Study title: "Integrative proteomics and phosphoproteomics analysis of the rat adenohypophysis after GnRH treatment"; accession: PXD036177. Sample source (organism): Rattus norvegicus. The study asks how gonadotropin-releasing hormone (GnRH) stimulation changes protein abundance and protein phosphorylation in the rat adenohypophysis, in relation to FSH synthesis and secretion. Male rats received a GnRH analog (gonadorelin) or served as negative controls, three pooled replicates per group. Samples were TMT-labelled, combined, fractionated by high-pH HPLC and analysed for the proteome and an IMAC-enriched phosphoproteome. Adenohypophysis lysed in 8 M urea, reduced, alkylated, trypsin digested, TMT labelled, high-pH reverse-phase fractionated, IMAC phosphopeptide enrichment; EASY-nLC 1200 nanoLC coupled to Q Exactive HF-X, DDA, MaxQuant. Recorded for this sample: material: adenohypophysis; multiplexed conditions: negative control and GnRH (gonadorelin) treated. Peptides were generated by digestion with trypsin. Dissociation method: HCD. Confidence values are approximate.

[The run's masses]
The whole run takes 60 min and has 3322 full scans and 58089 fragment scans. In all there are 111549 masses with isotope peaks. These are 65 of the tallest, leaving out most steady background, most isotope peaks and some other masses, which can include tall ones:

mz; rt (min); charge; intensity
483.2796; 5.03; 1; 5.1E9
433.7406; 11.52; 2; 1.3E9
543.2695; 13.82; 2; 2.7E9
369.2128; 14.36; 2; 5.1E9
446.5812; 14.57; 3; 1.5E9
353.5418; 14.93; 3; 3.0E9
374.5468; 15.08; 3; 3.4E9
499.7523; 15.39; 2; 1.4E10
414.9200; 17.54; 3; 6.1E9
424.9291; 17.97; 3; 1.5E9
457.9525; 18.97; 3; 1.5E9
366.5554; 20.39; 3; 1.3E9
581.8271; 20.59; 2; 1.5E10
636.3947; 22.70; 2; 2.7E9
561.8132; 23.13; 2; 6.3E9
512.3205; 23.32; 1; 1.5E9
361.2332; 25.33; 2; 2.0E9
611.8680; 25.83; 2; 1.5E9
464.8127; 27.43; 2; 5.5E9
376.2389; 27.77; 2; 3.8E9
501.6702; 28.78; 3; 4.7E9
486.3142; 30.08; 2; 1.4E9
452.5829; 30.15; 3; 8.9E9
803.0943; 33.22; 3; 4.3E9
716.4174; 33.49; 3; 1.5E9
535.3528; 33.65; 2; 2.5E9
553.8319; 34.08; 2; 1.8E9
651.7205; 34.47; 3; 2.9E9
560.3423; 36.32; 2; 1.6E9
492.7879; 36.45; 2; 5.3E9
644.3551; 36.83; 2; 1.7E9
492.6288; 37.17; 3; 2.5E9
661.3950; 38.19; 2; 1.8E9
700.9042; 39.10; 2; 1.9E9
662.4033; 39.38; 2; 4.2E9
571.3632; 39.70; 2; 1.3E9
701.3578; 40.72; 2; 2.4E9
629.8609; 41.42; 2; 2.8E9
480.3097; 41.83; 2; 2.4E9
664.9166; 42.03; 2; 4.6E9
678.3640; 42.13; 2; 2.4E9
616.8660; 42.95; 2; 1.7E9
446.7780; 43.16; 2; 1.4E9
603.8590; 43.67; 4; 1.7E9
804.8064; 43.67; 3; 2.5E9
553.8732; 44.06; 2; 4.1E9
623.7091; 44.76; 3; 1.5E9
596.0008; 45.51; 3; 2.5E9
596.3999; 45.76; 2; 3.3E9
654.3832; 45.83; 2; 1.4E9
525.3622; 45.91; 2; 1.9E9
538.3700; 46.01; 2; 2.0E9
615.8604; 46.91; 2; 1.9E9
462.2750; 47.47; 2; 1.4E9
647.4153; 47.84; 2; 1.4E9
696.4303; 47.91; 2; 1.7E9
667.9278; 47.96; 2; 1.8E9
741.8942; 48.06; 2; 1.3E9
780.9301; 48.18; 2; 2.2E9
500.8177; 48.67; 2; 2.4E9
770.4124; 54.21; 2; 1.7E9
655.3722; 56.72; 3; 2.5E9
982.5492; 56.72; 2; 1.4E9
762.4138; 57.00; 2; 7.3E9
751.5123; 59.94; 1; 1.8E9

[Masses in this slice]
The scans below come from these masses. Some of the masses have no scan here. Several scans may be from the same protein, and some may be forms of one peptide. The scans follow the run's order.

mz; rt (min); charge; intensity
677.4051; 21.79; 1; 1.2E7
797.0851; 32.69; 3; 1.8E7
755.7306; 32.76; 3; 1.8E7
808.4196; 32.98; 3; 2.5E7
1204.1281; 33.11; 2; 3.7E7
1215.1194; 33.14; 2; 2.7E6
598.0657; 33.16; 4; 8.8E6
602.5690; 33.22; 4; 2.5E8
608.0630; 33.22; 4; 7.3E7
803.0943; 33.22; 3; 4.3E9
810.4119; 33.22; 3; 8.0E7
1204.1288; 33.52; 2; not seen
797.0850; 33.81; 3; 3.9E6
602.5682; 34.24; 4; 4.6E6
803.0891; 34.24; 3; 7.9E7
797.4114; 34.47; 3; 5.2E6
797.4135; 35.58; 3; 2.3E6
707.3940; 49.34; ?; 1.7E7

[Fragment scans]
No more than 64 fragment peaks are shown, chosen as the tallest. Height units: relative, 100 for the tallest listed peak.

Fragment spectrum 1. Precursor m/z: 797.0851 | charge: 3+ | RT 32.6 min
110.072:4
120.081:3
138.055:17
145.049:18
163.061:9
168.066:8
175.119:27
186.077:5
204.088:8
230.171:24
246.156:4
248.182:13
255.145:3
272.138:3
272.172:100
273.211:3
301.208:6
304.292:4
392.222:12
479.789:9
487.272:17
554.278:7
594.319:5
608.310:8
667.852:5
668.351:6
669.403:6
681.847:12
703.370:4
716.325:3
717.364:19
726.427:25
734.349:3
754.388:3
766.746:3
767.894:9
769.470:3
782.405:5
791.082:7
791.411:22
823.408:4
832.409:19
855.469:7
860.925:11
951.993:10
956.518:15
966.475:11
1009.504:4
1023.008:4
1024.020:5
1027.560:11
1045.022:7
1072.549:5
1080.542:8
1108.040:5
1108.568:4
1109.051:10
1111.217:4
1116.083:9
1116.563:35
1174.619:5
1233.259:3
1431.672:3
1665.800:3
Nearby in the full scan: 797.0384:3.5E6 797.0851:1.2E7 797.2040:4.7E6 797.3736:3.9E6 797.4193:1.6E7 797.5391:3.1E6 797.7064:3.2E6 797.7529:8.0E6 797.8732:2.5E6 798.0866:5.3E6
Likeliest peptide: [+229.1629]-AADK[+229.1629]D[-18.0106]NC[+57.0215]FATEGPNLVAR, probability 90%
Source protein: Albumin (Alb, P02770)
Peaks accounted for:
y1	175.119
y2	246.156
y6	669.403
y7	726.427
y8	855.469
y9	956.518
y10	1027.560
y11	1174.619
y15²⁺	951.993
y16²⁺	1009.504
y17²⁺	1045.022
b1	301.208
b3	487.272
b7²⁺	608.310
b8²⁺	681.847
b9²⁺	717.364
b10²⁺	767.894
b11²⁺	832.409
b12²⁺	860.925
b14²⁺	966.475
b15²⁺	1023.008
b16²⁺	1072.549
y13-NH3	1431.672
b11-H2O²⁺	823.408
a1	273.211
precursor-H2O³⁺	791.082
precursor-NH3³⁺	791.411
F immonium	120.081
tag ion	230.171

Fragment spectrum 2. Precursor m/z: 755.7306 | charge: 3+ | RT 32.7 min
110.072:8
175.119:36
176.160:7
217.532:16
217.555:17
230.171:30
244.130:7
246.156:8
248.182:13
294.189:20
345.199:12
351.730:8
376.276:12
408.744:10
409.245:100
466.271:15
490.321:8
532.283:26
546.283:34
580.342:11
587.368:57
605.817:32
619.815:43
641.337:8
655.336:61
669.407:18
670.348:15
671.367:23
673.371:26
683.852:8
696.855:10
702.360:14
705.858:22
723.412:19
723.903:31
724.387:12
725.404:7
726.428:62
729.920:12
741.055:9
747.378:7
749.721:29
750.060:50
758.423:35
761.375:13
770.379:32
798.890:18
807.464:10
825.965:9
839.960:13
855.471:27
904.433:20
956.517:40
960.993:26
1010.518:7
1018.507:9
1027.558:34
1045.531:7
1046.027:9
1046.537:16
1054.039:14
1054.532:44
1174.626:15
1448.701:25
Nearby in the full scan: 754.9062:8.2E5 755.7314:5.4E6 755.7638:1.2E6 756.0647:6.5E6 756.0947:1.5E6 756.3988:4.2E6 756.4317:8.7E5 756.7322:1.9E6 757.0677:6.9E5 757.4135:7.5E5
Compared with scan 1, the neutral mass is about 124.06 Da lighter. Recurring here: scan 1's y1, y2, y6, y7, y8, y9, y10 and y11. Moved by the same mass, divided by the ion's charge: scan 1's b7²⁺ to 546.283 (b5²⁺ here), b8²⁺ to 619.815 (b6²⁺ here), b9²⁺ to 655.336 (b7²⁺ here), b10²⁺ to 705.858 (b8²⁺ here), b11²⁺ to 770.379 (b9²⁺ here).
Likeliest peptide: [+229.1629]-DK[+229.1629]DNC[+57.0215]FATEGPNLVAR, probability 99%
Source protein: Albumin (Alb, P02770)
Peaks accounted for:
y1	175.119
y2	246.156
y6	669.407
y7	726.428
y8	855.471
y9	956.517
y10	1027.558
y11	1174.626
y13	1448.701
b1	345.199
b2²⁺	351.730
b3²⁺	409.245
b4²⁺	466.271
b5²⁺	546.283
b6²⁺	619.815
b7²⁺	655.336
b8²⁺	705.858
b9²⁺	770.379
b10²⁺	798.890
b12²⁺	904.433
b13²⁺	960.993
b14²⁺	1010.518
b15²⁺	1046.027
b8-H2O²⁺	696.855
b9-H2O²⁺	761.375
precursor-H2O³⁺	749.721
precursor-NH3³⁺	750.060
tag ion	230.171
b15²⁺+i	1046.537

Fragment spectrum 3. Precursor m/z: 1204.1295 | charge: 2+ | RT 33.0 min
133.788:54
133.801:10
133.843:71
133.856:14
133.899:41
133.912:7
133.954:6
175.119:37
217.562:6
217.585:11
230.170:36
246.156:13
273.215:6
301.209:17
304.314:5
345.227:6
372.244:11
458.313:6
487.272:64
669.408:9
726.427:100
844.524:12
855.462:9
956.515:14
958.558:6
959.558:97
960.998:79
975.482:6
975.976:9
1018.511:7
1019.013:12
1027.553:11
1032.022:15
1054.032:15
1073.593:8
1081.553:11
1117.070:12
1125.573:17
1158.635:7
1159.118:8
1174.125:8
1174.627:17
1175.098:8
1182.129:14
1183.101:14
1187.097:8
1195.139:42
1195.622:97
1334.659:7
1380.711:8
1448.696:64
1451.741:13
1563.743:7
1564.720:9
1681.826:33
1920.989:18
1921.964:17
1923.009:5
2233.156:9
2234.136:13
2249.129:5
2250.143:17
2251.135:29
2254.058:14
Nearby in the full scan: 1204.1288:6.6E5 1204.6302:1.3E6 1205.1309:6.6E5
Compared with scan 1, the neutral mass is about 18.01 Da heavier. Recurring here: that scan's y1, y2, y6, y7, y8, y9, y10 and y11. Moved by the same mass, divided by the ion's charge: that scan's b14²⁺ to 975.482, b15²⁺ to 1032.022, b16²⁺ to 1081.553, y15²⁺ to 960.998, y16²⁺ to 1018.511.
Likeliest peptide: [+229.1629]-AADK[+229.1629]DNC[+57.0215]FATEGPNLVAR, probability 99%
Source protein: Albumin (Alb, P02770)
Peaks accounted for:
y1	175.119
y2	246.156
y3	345.227
y4	458.313
y6	669.408
y7	726.427
y8	855.462
y9	956.515
y10	1027.553
y11	1174.627
y12	1334.659
y13	1448.696
y14	1563.743
y15	1920.989
y15²⁺	960.998
y16²⁺	1018.511
y17²⁺	1054.032
b1	301.209
b2	372.244
b3	487.272
b4	844.524
b5	959.558
b6	1073.593
b8	1380.711
b9	1451.741
b11	1681.826
b14²⁺	975.482
b15²⁺	1032.022
b16²⁺	1081.553
b17	2233.156
b17²⁺	1117.070
a1	273.215
precursor-H2O²⁺	1195.139
precursor-NH3²⁺	1195.622
tag ion	230.170
b14²⁺+i	975.976
y16²⁺+i	1019.013

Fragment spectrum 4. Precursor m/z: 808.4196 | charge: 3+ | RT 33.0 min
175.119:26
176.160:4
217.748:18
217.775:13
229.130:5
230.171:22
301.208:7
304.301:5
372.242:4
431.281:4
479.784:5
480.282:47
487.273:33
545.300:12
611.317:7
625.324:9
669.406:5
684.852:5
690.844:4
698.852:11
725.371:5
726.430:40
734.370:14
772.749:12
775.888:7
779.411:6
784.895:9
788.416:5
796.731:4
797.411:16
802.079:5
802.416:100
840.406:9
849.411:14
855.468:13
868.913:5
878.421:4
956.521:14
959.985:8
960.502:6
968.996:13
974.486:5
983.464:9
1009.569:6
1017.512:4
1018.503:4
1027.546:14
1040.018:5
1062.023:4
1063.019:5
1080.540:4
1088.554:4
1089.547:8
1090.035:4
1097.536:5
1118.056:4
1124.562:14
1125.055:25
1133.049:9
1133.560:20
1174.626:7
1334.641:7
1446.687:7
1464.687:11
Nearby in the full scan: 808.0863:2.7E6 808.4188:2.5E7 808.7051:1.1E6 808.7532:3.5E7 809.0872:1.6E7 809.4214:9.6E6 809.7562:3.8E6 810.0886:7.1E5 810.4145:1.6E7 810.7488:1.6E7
Likeliest peptide: none found

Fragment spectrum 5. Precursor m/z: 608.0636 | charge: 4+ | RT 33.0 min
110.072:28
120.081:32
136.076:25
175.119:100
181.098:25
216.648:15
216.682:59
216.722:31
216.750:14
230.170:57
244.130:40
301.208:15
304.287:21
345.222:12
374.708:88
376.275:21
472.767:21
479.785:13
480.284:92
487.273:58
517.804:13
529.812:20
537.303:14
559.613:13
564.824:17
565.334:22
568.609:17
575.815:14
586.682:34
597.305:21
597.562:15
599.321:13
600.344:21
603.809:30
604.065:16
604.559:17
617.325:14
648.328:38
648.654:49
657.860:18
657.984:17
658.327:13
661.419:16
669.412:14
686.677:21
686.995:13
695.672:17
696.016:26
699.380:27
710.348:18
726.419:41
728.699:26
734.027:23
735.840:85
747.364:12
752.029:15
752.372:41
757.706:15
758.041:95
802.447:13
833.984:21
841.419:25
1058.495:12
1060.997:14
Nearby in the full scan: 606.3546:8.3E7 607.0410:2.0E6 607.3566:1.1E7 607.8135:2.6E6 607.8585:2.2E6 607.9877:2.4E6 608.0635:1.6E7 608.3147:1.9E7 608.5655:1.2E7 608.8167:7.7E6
Relative to scan 3, this peptide measures about 21.98 Da heavier. Shared peaks include that scan's b1, b3, y1, y3, y6 and y7.
Likeliest peptide: [+229.1629]-AADK[+229.1629]DNC[+57.0215]FATEGPNLVAR, carrying a sodium ion in place of a proton (+21.982 Da) at an undetermined site, probability 90%
Source protein: Albumin (Alb, P02770)
Peaks accounted for:
y1	175.119
y3	345.222
y6	669.412
y7	726.419
y13²⁺	735.840
y15³⁺	648.328
y16³⁺	686.677
y17³⁺	710.348
b1	301.208
b3	487.273
b5²⁺	480.284
b6²⁺	537.303
b7²⁺	617.325
precursor-NH3⁴⁺	603.809
internal K[+229.1629]DNC[+57.0215]	747.364
F immonium	120.081
tag ion	230.170
precursor-NH3⁴⁺+i	604.065

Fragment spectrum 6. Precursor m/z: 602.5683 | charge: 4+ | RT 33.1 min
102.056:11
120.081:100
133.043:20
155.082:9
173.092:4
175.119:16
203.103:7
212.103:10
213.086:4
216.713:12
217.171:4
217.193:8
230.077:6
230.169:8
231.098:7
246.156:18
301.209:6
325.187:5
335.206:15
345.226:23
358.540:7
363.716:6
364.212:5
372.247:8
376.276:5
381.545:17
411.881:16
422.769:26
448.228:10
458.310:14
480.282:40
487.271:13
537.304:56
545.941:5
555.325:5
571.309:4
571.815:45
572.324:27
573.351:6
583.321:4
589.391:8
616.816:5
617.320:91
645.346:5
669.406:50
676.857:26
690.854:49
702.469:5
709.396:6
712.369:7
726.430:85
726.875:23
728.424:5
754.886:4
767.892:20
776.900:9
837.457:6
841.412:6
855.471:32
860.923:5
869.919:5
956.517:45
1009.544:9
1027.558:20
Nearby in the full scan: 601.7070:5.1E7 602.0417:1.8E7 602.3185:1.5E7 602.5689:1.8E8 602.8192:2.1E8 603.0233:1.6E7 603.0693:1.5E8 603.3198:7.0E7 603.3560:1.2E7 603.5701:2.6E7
Same neutral mass as scan 3, in a different charge state and at about the same time. Recurring here: that scan's y2, y3, y4, y6, y7, y8, y9 and y10.
Likeliest peptide: [+229.1629]-AADK[+229.1629]DNC[+57.0215]FATEGPNLVAR, probability 99%
Source protein: Albumin (Alb, P02770)
Peaks accounted for:
y1	175.119
y2	246.156
y3	345.226
y4	458.310
y6	669.406
y6²⁺	335.206
y7	726.430
y7²⁺	363.716
y8	855.471
y9	956.517
y10	1027.558
b1	301.209
b2	372.247
b3	487.271
b4²⁺	422.769
b5²⁺	480.282
b6²⁺	537.304
b7²⁺	617.320
b8²⁺	690.854
b10²⁺	776.900
b11²⁺	841.412
y5-NH3	555.325
y7-NH3	709.396
y8-H2O	837.457
y10-H2O	1009.544
b10-H2O²⁺	767.892
b12-H2O²⁺	860.923
internal GP	155.082
internal AT	173.092
internal TE-CO	203.103
internal PN	212.103
internal TE-H2O	213.086
internal DN	230.077
internal TE	231.098
internal PNL	325.187
E immonium	102.056
F immonium	120.081
C(cam) immonium	133.043
tag ion	230.169

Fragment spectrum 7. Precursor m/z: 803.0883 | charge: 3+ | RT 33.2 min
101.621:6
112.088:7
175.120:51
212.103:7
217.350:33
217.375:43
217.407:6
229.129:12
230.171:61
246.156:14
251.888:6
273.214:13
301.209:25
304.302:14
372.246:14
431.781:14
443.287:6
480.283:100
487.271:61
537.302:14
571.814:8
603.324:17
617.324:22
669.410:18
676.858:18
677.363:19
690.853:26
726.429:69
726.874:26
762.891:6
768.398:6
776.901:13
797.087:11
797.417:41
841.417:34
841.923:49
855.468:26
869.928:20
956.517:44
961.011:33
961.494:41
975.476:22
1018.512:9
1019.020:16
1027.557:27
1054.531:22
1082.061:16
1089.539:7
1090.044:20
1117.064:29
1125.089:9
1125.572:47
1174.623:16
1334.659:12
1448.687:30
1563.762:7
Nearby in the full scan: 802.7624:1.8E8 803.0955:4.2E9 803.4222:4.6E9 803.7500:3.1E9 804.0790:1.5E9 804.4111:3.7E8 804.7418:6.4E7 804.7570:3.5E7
Same neutral mass as scan 6, in a different charge state and at about the same time. Recurring here: that scan's b11²⁺, y1, y2, y6, y7, y8, y9 and y10.
Likeliest peptide: [+229.1629]-AADK[+229.1629]DNC[+57.0215]FATEGPNLVAR, probability 99%
Source protein: Albumin (Alb, P02770)
Peaks accounted for:
y1	175.120
y2	246.156
y6	669.410
y7	726.429
y8	855.468
y9	956.517
y10	1027.557
y11	1174.623
y12	1334.659
y13	1448.687
y15²⁺	961.011
y16²⁺	1018.512
b1	301.209
b2	372.246
b3	487.271
b5²⁺	480.283
b6²⁺	537.302
b7²⁺	617.324
b8²⁺	690.853
b10²⁺	776.901
b11²⁺	841.417
b12²⁺	869.928
b14²⁺	975.476
b17²⁺	1117.064
y2-NH3	229.129
a1	273.214
precursor-H2O³⁺	797.087
precursor-NH3³⁺	797.417
internal PN	212.103
R-NH3 immonium	112.088
tag ion	230.171
b11²⁺+i	841.923
y16²⁺+i	1019.020

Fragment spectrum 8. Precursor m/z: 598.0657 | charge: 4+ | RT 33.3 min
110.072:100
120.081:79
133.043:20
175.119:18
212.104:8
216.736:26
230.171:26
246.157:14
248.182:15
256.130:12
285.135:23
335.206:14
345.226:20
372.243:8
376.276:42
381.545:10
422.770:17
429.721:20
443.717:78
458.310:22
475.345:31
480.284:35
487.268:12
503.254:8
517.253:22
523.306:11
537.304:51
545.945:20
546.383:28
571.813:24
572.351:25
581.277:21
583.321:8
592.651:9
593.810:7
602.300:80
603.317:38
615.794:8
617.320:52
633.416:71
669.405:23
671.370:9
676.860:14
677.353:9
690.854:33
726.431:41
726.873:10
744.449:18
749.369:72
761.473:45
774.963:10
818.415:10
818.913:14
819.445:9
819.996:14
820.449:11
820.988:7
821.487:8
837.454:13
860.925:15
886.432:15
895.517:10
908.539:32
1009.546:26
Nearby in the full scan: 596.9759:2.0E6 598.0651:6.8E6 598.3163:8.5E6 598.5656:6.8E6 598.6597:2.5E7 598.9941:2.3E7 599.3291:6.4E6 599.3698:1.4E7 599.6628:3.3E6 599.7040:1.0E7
Same neutral mass as scan 1, at another charge. A modification may sit on another residue here, which would move the fragments between the two sites. The peaks in common include scan 1's b3, b12²⁺, y1, y2, y6 and y7.
Likeliest peptide: [+229.1629]-AADK[+229.1629]DNC[+57.0215]FATE[-18.0106]GPNLVAR, probability 80%; [+229.1629]-AADK[+229.1629]DNC[+57.0215]FAT[-18.0106]EGPNLVAR, probability 10%
Source protein: Albumin (Alb, P02770)
Peaks accounted for, assuming the first:
y1	175.119
y2	246.157
y3	345.226
y4	458.310
y5	572.351
y6	669.405
y6²⁺	335.206
y7	726.431
y8	837.454
y10	1009.546
b2	372.243
b3	487.268
b4²⁺	422.770
b5²⁺	480.284
b6²⁺	537.304
b7²⁺	617.320
b8²⁺	690.854
b12²⁺	860.925
y8-H2O	819.445
precursor-NH3⁴⁺	593.810
F immonium	120.081
C(cam) immonium	133.043
tag ion	230.171

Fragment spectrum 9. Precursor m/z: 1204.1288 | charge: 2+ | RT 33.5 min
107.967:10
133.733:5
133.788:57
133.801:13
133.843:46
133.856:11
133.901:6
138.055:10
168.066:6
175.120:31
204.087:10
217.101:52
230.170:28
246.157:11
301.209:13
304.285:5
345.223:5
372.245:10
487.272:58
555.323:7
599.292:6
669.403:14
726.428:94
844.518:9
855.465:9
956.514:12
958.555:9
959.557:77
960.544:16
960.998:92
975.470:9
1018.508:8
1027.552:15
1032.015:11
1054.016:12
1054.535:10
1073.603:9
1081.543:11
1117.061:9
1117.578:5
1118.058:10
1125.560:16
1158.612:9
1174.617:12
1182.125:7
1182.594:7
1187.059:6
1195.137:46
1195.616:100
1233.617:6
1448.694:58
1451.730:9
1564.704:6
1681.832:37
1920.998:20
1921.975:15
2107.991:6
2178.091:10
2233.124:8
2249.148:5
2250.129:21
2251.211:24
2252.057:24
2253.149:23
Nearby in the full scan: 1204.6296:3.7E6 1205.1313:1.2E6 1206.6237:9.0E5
Same neutral mass as scan 7, in a different charge state and at about the same time. The peaks in common include that scan's y7, y8, y9, y10, y11, y13, y15²⁺ and y16²⁺.
Likeliest peptide: [+229.1629]-AADK[+229.1629]DNC[+57.0215]FATEGPNLVAR, probability 99%
Source protein: Albumin (Alb, P02770)
Peaks accounted for:
y1	175.120
y2	246.157
y3	345.223
y6	669.403
y7	726.428
y8	855.465
y9	956.514
y10	1027.552
y11	1174.617
y13	1448.694
y15	1920.998
y15²⁺	960.998
y16²⁺	1018.508
y17²⁺	1054.016
b1	301.209
b2	372.245
b3	487.272
b4	844.518
b5	959.557
b6	1073.603
b7	1233.617
b9	1451.730
b11	1681.832
b14²⁺	975.470
b15²⁺	1032.015
b16²⁺	1081.543
b17	2233.124
b17²⁺	1117.061
y5-NH3	555.323
precursor-H2O²⁺	1195.137
precursor-NH3²⁺	1195.616
tag ion	230.170

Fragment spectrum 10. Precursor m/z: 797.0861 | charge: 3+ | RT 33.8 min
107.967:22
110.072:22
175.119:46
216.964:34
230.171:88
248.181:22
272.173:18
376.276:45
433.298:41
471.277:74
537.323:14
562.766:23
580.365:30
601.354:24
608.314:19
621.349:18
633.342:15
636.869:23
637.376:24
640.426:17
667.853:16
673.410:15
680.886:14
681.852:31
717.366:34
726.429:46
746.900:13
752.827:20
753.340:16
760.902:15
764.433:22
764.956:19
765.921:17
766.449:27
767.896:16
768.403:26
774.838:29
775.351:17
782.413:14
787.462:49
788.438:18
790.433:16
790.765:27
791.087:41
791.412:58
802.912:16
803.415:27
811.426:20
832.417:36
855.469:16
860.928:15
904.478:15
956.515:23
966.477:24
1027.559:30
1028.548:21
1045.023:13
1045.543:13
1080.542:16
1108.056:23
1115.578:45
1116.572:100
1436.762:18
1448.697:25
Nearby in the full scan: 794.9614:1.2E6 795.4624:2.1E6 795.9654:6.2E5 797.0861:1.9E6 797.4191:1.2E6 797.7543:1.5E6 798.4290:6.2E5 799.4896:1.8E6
Likeliest peptide: [+229.1629]-AAD[-18.0106]K[+229.1629]DNC[+57.0215]FATEGPNLVAR, probability 45%; [+229.1629]-AADK[+229.1629]D[-18.0106]NC[+57.0215]FATEGPNLVAR, probability 45%
Source protein: Albumin (Alb, P02770)
Peaks accounted for, assuming the first:
y1	175.119
y7	726.429
y8	855.469
y9	956.515
y10	1027.559
y13	1448.697
y17²⁺	1045.023
b5²⁺	471.277
b7²⁺	608.314
b8²⁺	681.852
b9²⁺	717.366
b10²⁺	767.896
b11²⁺	832.417
b12²⁺	860.928
b14²⁺	966.477
b17²⁺	1108.056
precursor-H2O³⁺	791.087
precursor-NH3³⁺	791.412
tag ion	230.171
b10²⁺+i	768.403

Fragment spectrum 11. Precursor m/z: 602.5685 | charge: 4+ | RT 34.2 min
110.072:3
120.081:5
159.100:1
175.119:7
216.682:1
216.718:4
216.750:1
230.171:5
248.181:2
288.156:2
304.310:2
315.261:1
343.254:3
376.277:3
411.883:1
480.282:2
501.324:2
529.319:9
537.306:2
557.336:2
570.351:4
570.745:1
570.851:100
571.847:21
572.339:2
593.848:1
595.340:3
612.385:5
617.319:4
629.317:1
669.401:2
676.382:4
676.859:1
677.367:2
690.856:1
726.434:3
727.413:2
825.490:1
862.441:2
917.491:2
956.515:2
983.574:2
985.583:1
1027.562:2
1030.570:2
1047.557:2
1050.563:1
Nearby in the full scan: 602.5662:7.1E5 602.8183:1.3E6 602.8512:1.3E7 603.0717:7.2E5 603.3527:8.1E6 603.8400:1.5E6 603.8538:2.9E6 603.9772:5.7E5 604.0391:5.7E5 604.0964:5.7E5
Same neutral mass as scan 3, in a different charge state. Recurring here: that scan's y1, y6, y7, y9 and y10.
Likeliest peptide: [+229.1629]-AADK[+229.1629]DNC[+57.0215]FATEGPNLVAR, probability 90%
Source protein: Albumin (Alb, P02770)
Peaks accounted for:
y1	175.119
y6	669.401
y7	726.434
y9	956.515
y10	1027.562
b5²⁺	480.282
b6²⁺	537.306
b7²⁺	617.319
b8²⁺	690.856
F immonium	120.081
tag ion	230.171

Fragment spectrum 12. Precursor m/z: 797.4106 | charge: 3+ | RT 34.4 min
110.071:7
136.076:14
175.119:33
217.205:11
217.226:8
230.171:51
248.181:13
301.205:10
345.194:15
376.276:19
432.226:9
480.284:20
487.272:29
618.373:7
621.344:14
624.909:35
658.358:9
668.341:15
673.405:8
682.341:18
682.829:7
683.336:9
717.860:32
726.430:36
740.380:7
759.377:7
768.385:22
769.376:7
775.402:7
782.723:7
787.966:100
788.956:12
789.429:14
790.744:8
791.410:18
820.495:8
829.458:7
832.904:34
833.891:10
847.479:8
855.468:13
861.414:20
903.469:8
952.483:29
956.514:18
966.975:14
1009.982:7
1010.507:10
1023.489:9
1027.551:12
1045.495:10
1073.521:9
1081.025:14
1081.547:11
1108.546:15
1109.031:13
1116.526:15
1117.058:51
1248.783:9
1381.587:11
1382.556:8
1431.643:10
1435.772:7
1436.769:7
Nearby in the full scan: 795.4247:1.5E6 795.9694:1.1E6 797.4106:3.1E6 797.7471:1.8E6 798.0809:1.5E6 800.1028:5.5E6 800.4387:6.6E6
Against scan 9, the neutral mass is about 17.03 Da lighter. Shared peaks include that scan's b1, b3, y1, y7, y8, y9 and y10. Moved by the same mass, divided by the ion's charge: that scan's b14²⁺ to 966.975, b15²⁺ to 1023.489, b17²⁺ to 1108.546, y13 to 1431.643, y15²⁺ to 952.483.
Likeliest peptide: [+229.1629]-AADK[+229.1629]DN[-17.0265]C[+57.0215]FATEGPNLVAR, probability 75%; something else, probability 25%
Source protein: Albumin (Alb, P02770), if the peptide is right
Peaks accounted for:
y1	175.119
y7	726.430
y8	855.468
y9	956.514
y10	1027.551
y13	1431.643
y15²⁺	952.483
y16²⁺	1009.982
y17²⁺	1045.495
b1	301.205
b3	487.272
b5²⁺	480.284
b8²⁺	682.341
b9²⁺	717.860
b10²⁺	768.385
b11²⁺	832.904
b12²⁺	861.414
b14²⁺	966.975
b15²⁺	1023.489
b17²⁺	1108.546
y10-NH3	1010.507
b10-H2O²⁺	759.377
precursor-H2O³⁺	791.410
tag ion	230.171

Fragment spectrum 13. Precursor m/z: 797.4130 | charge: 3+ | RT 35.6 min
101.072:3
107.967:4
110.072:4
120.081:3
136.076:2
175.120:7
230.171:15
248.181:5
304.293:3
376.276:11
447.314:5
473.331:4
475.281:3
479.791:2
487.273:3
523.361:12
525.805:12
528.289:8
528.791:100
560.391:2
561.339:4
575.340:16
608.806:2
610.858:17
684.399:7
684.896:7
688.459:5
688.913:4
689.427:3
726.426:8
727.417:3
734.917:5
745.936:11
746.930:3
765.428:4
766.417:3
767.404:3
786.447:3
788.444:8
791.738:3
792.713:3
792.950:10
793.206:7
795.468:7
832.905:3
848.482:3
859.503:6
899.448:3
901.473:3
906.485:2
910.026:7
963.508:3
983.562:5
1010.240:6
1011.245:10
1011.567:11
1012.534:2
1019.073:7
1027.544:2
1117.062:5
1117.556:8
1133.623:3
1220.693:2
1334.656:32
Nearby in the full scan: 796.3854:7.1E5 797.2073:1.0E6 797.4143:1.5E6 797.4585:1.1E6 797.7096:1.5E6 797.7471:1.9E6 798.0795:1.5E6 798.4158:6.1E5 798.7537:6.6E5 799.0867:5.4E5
Likeliest peptide: [+229.1629]-AADK[+229.1629]DN[-17.0265]C[+57.0215]FATEGPNLVAR, probability 40%; something else, probability 60%
Source protein: Albumin (Alb, P02770), if the peptide is right
Peaks accounted for:
y1	175.120
y7	726.426
y12	1334.656
b3	487.273
b6²⁺	528.791
b7²⁺	608.806
b11²⁺	832.905
precursor-NH3³⁺	791.738
F immonium	120.081
tag ion	230.171

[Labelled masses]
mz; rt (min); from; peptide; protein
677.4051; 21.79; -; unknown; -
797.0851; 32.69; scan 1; [+229.1629]-AADK[+229.1629]D[-18.0106]NC[+57.0215]FATEGPNLVAR; Alb
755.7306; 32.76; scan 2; [+229.1629]-DK[+229.1629]DNC[+57.0215]FATEGPNLVAR; Alb
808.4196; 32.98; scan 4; unknown; -
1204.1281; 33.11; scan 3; [+229.1629]-AADK[+229.1629]DNC[+57.0215]FATEGPNLVAR; Alb
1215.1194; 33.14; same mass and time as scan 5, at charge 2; [+229.1629]-AADK[+229.1629]DNC[+57.0215]FATEGPNLVAR + a sodium ion in place of a proton (+21.982 Da) (site open); Alb
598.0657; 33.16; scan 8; [+229.1629]-AADK[+229.1629]DNC[+57.0215]FATE[-18.0106]GPNLVAR (site uncertain); Alb
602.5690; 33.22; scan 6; [+229.1629]-AADK[+229.1629]DNC[+57.0215]FATEGPNLVAR; Alb
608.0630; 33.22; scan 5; [+229.1629]-AADK[+229.1629]DNC[+57.0215]FATEGPNLVAR, carrying a sodium ion in place of a proton (+21.982 Da) at an undetermined site; Alb
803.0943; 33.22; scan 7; [+229.1629]-AADK[+229.1629]DNC[+57.0215]FATEGPNLVAR; Alb
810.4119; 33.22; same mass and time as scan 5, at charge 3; [+229.1629]-AADK[+229.1629]DNC[+57.0215]FATEGPNLVAR and a sodium ion in place of a proton (+21.982 Da), position not fixed by the fragments; Alb
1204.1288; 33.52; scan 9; [+229.1629]-AADK[+229.1629]DNC[+57.0215]FATEGPNLVAR; Alb
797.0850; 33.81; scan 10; [+229.1629]-AAD[-18.0106]K[+229.1629]DNC[+57.0215]FATEGPNLVAR (site uncertain); Alb
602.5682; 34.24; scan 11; [+229.1629]-AADK[+229.1629]DNC[+57.0215]FATEGPNLVAR; Alb
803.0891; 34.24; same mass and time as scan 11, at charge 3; [+229.1629]-AADK[+229.1629]DNC[+57.0215]FATEGPNLVAR; Alb
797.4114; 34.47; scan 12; [+229.1629]-AADK[+229.1629]DN[-17.0265]C[+57.0215]FATEGPNLVAR (uncertain); Alb, if the peptide is right
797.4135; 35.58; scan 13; [+229.1629]-AADK[+229.1629]DN[-17.0265]C[+57.0215]FATEGPNLVAR (only a guess); Alb, if the peptide is right
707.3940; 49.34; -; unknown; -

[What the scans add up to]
- Scans 1, 2, 3, 5, 6, 7, 8, 9, 10 and 11: 2 peptides of Albumin (Alb, P02770). These scans cover residues 585-602 of its 608 residues. Scans 12 and 13 may belong here too.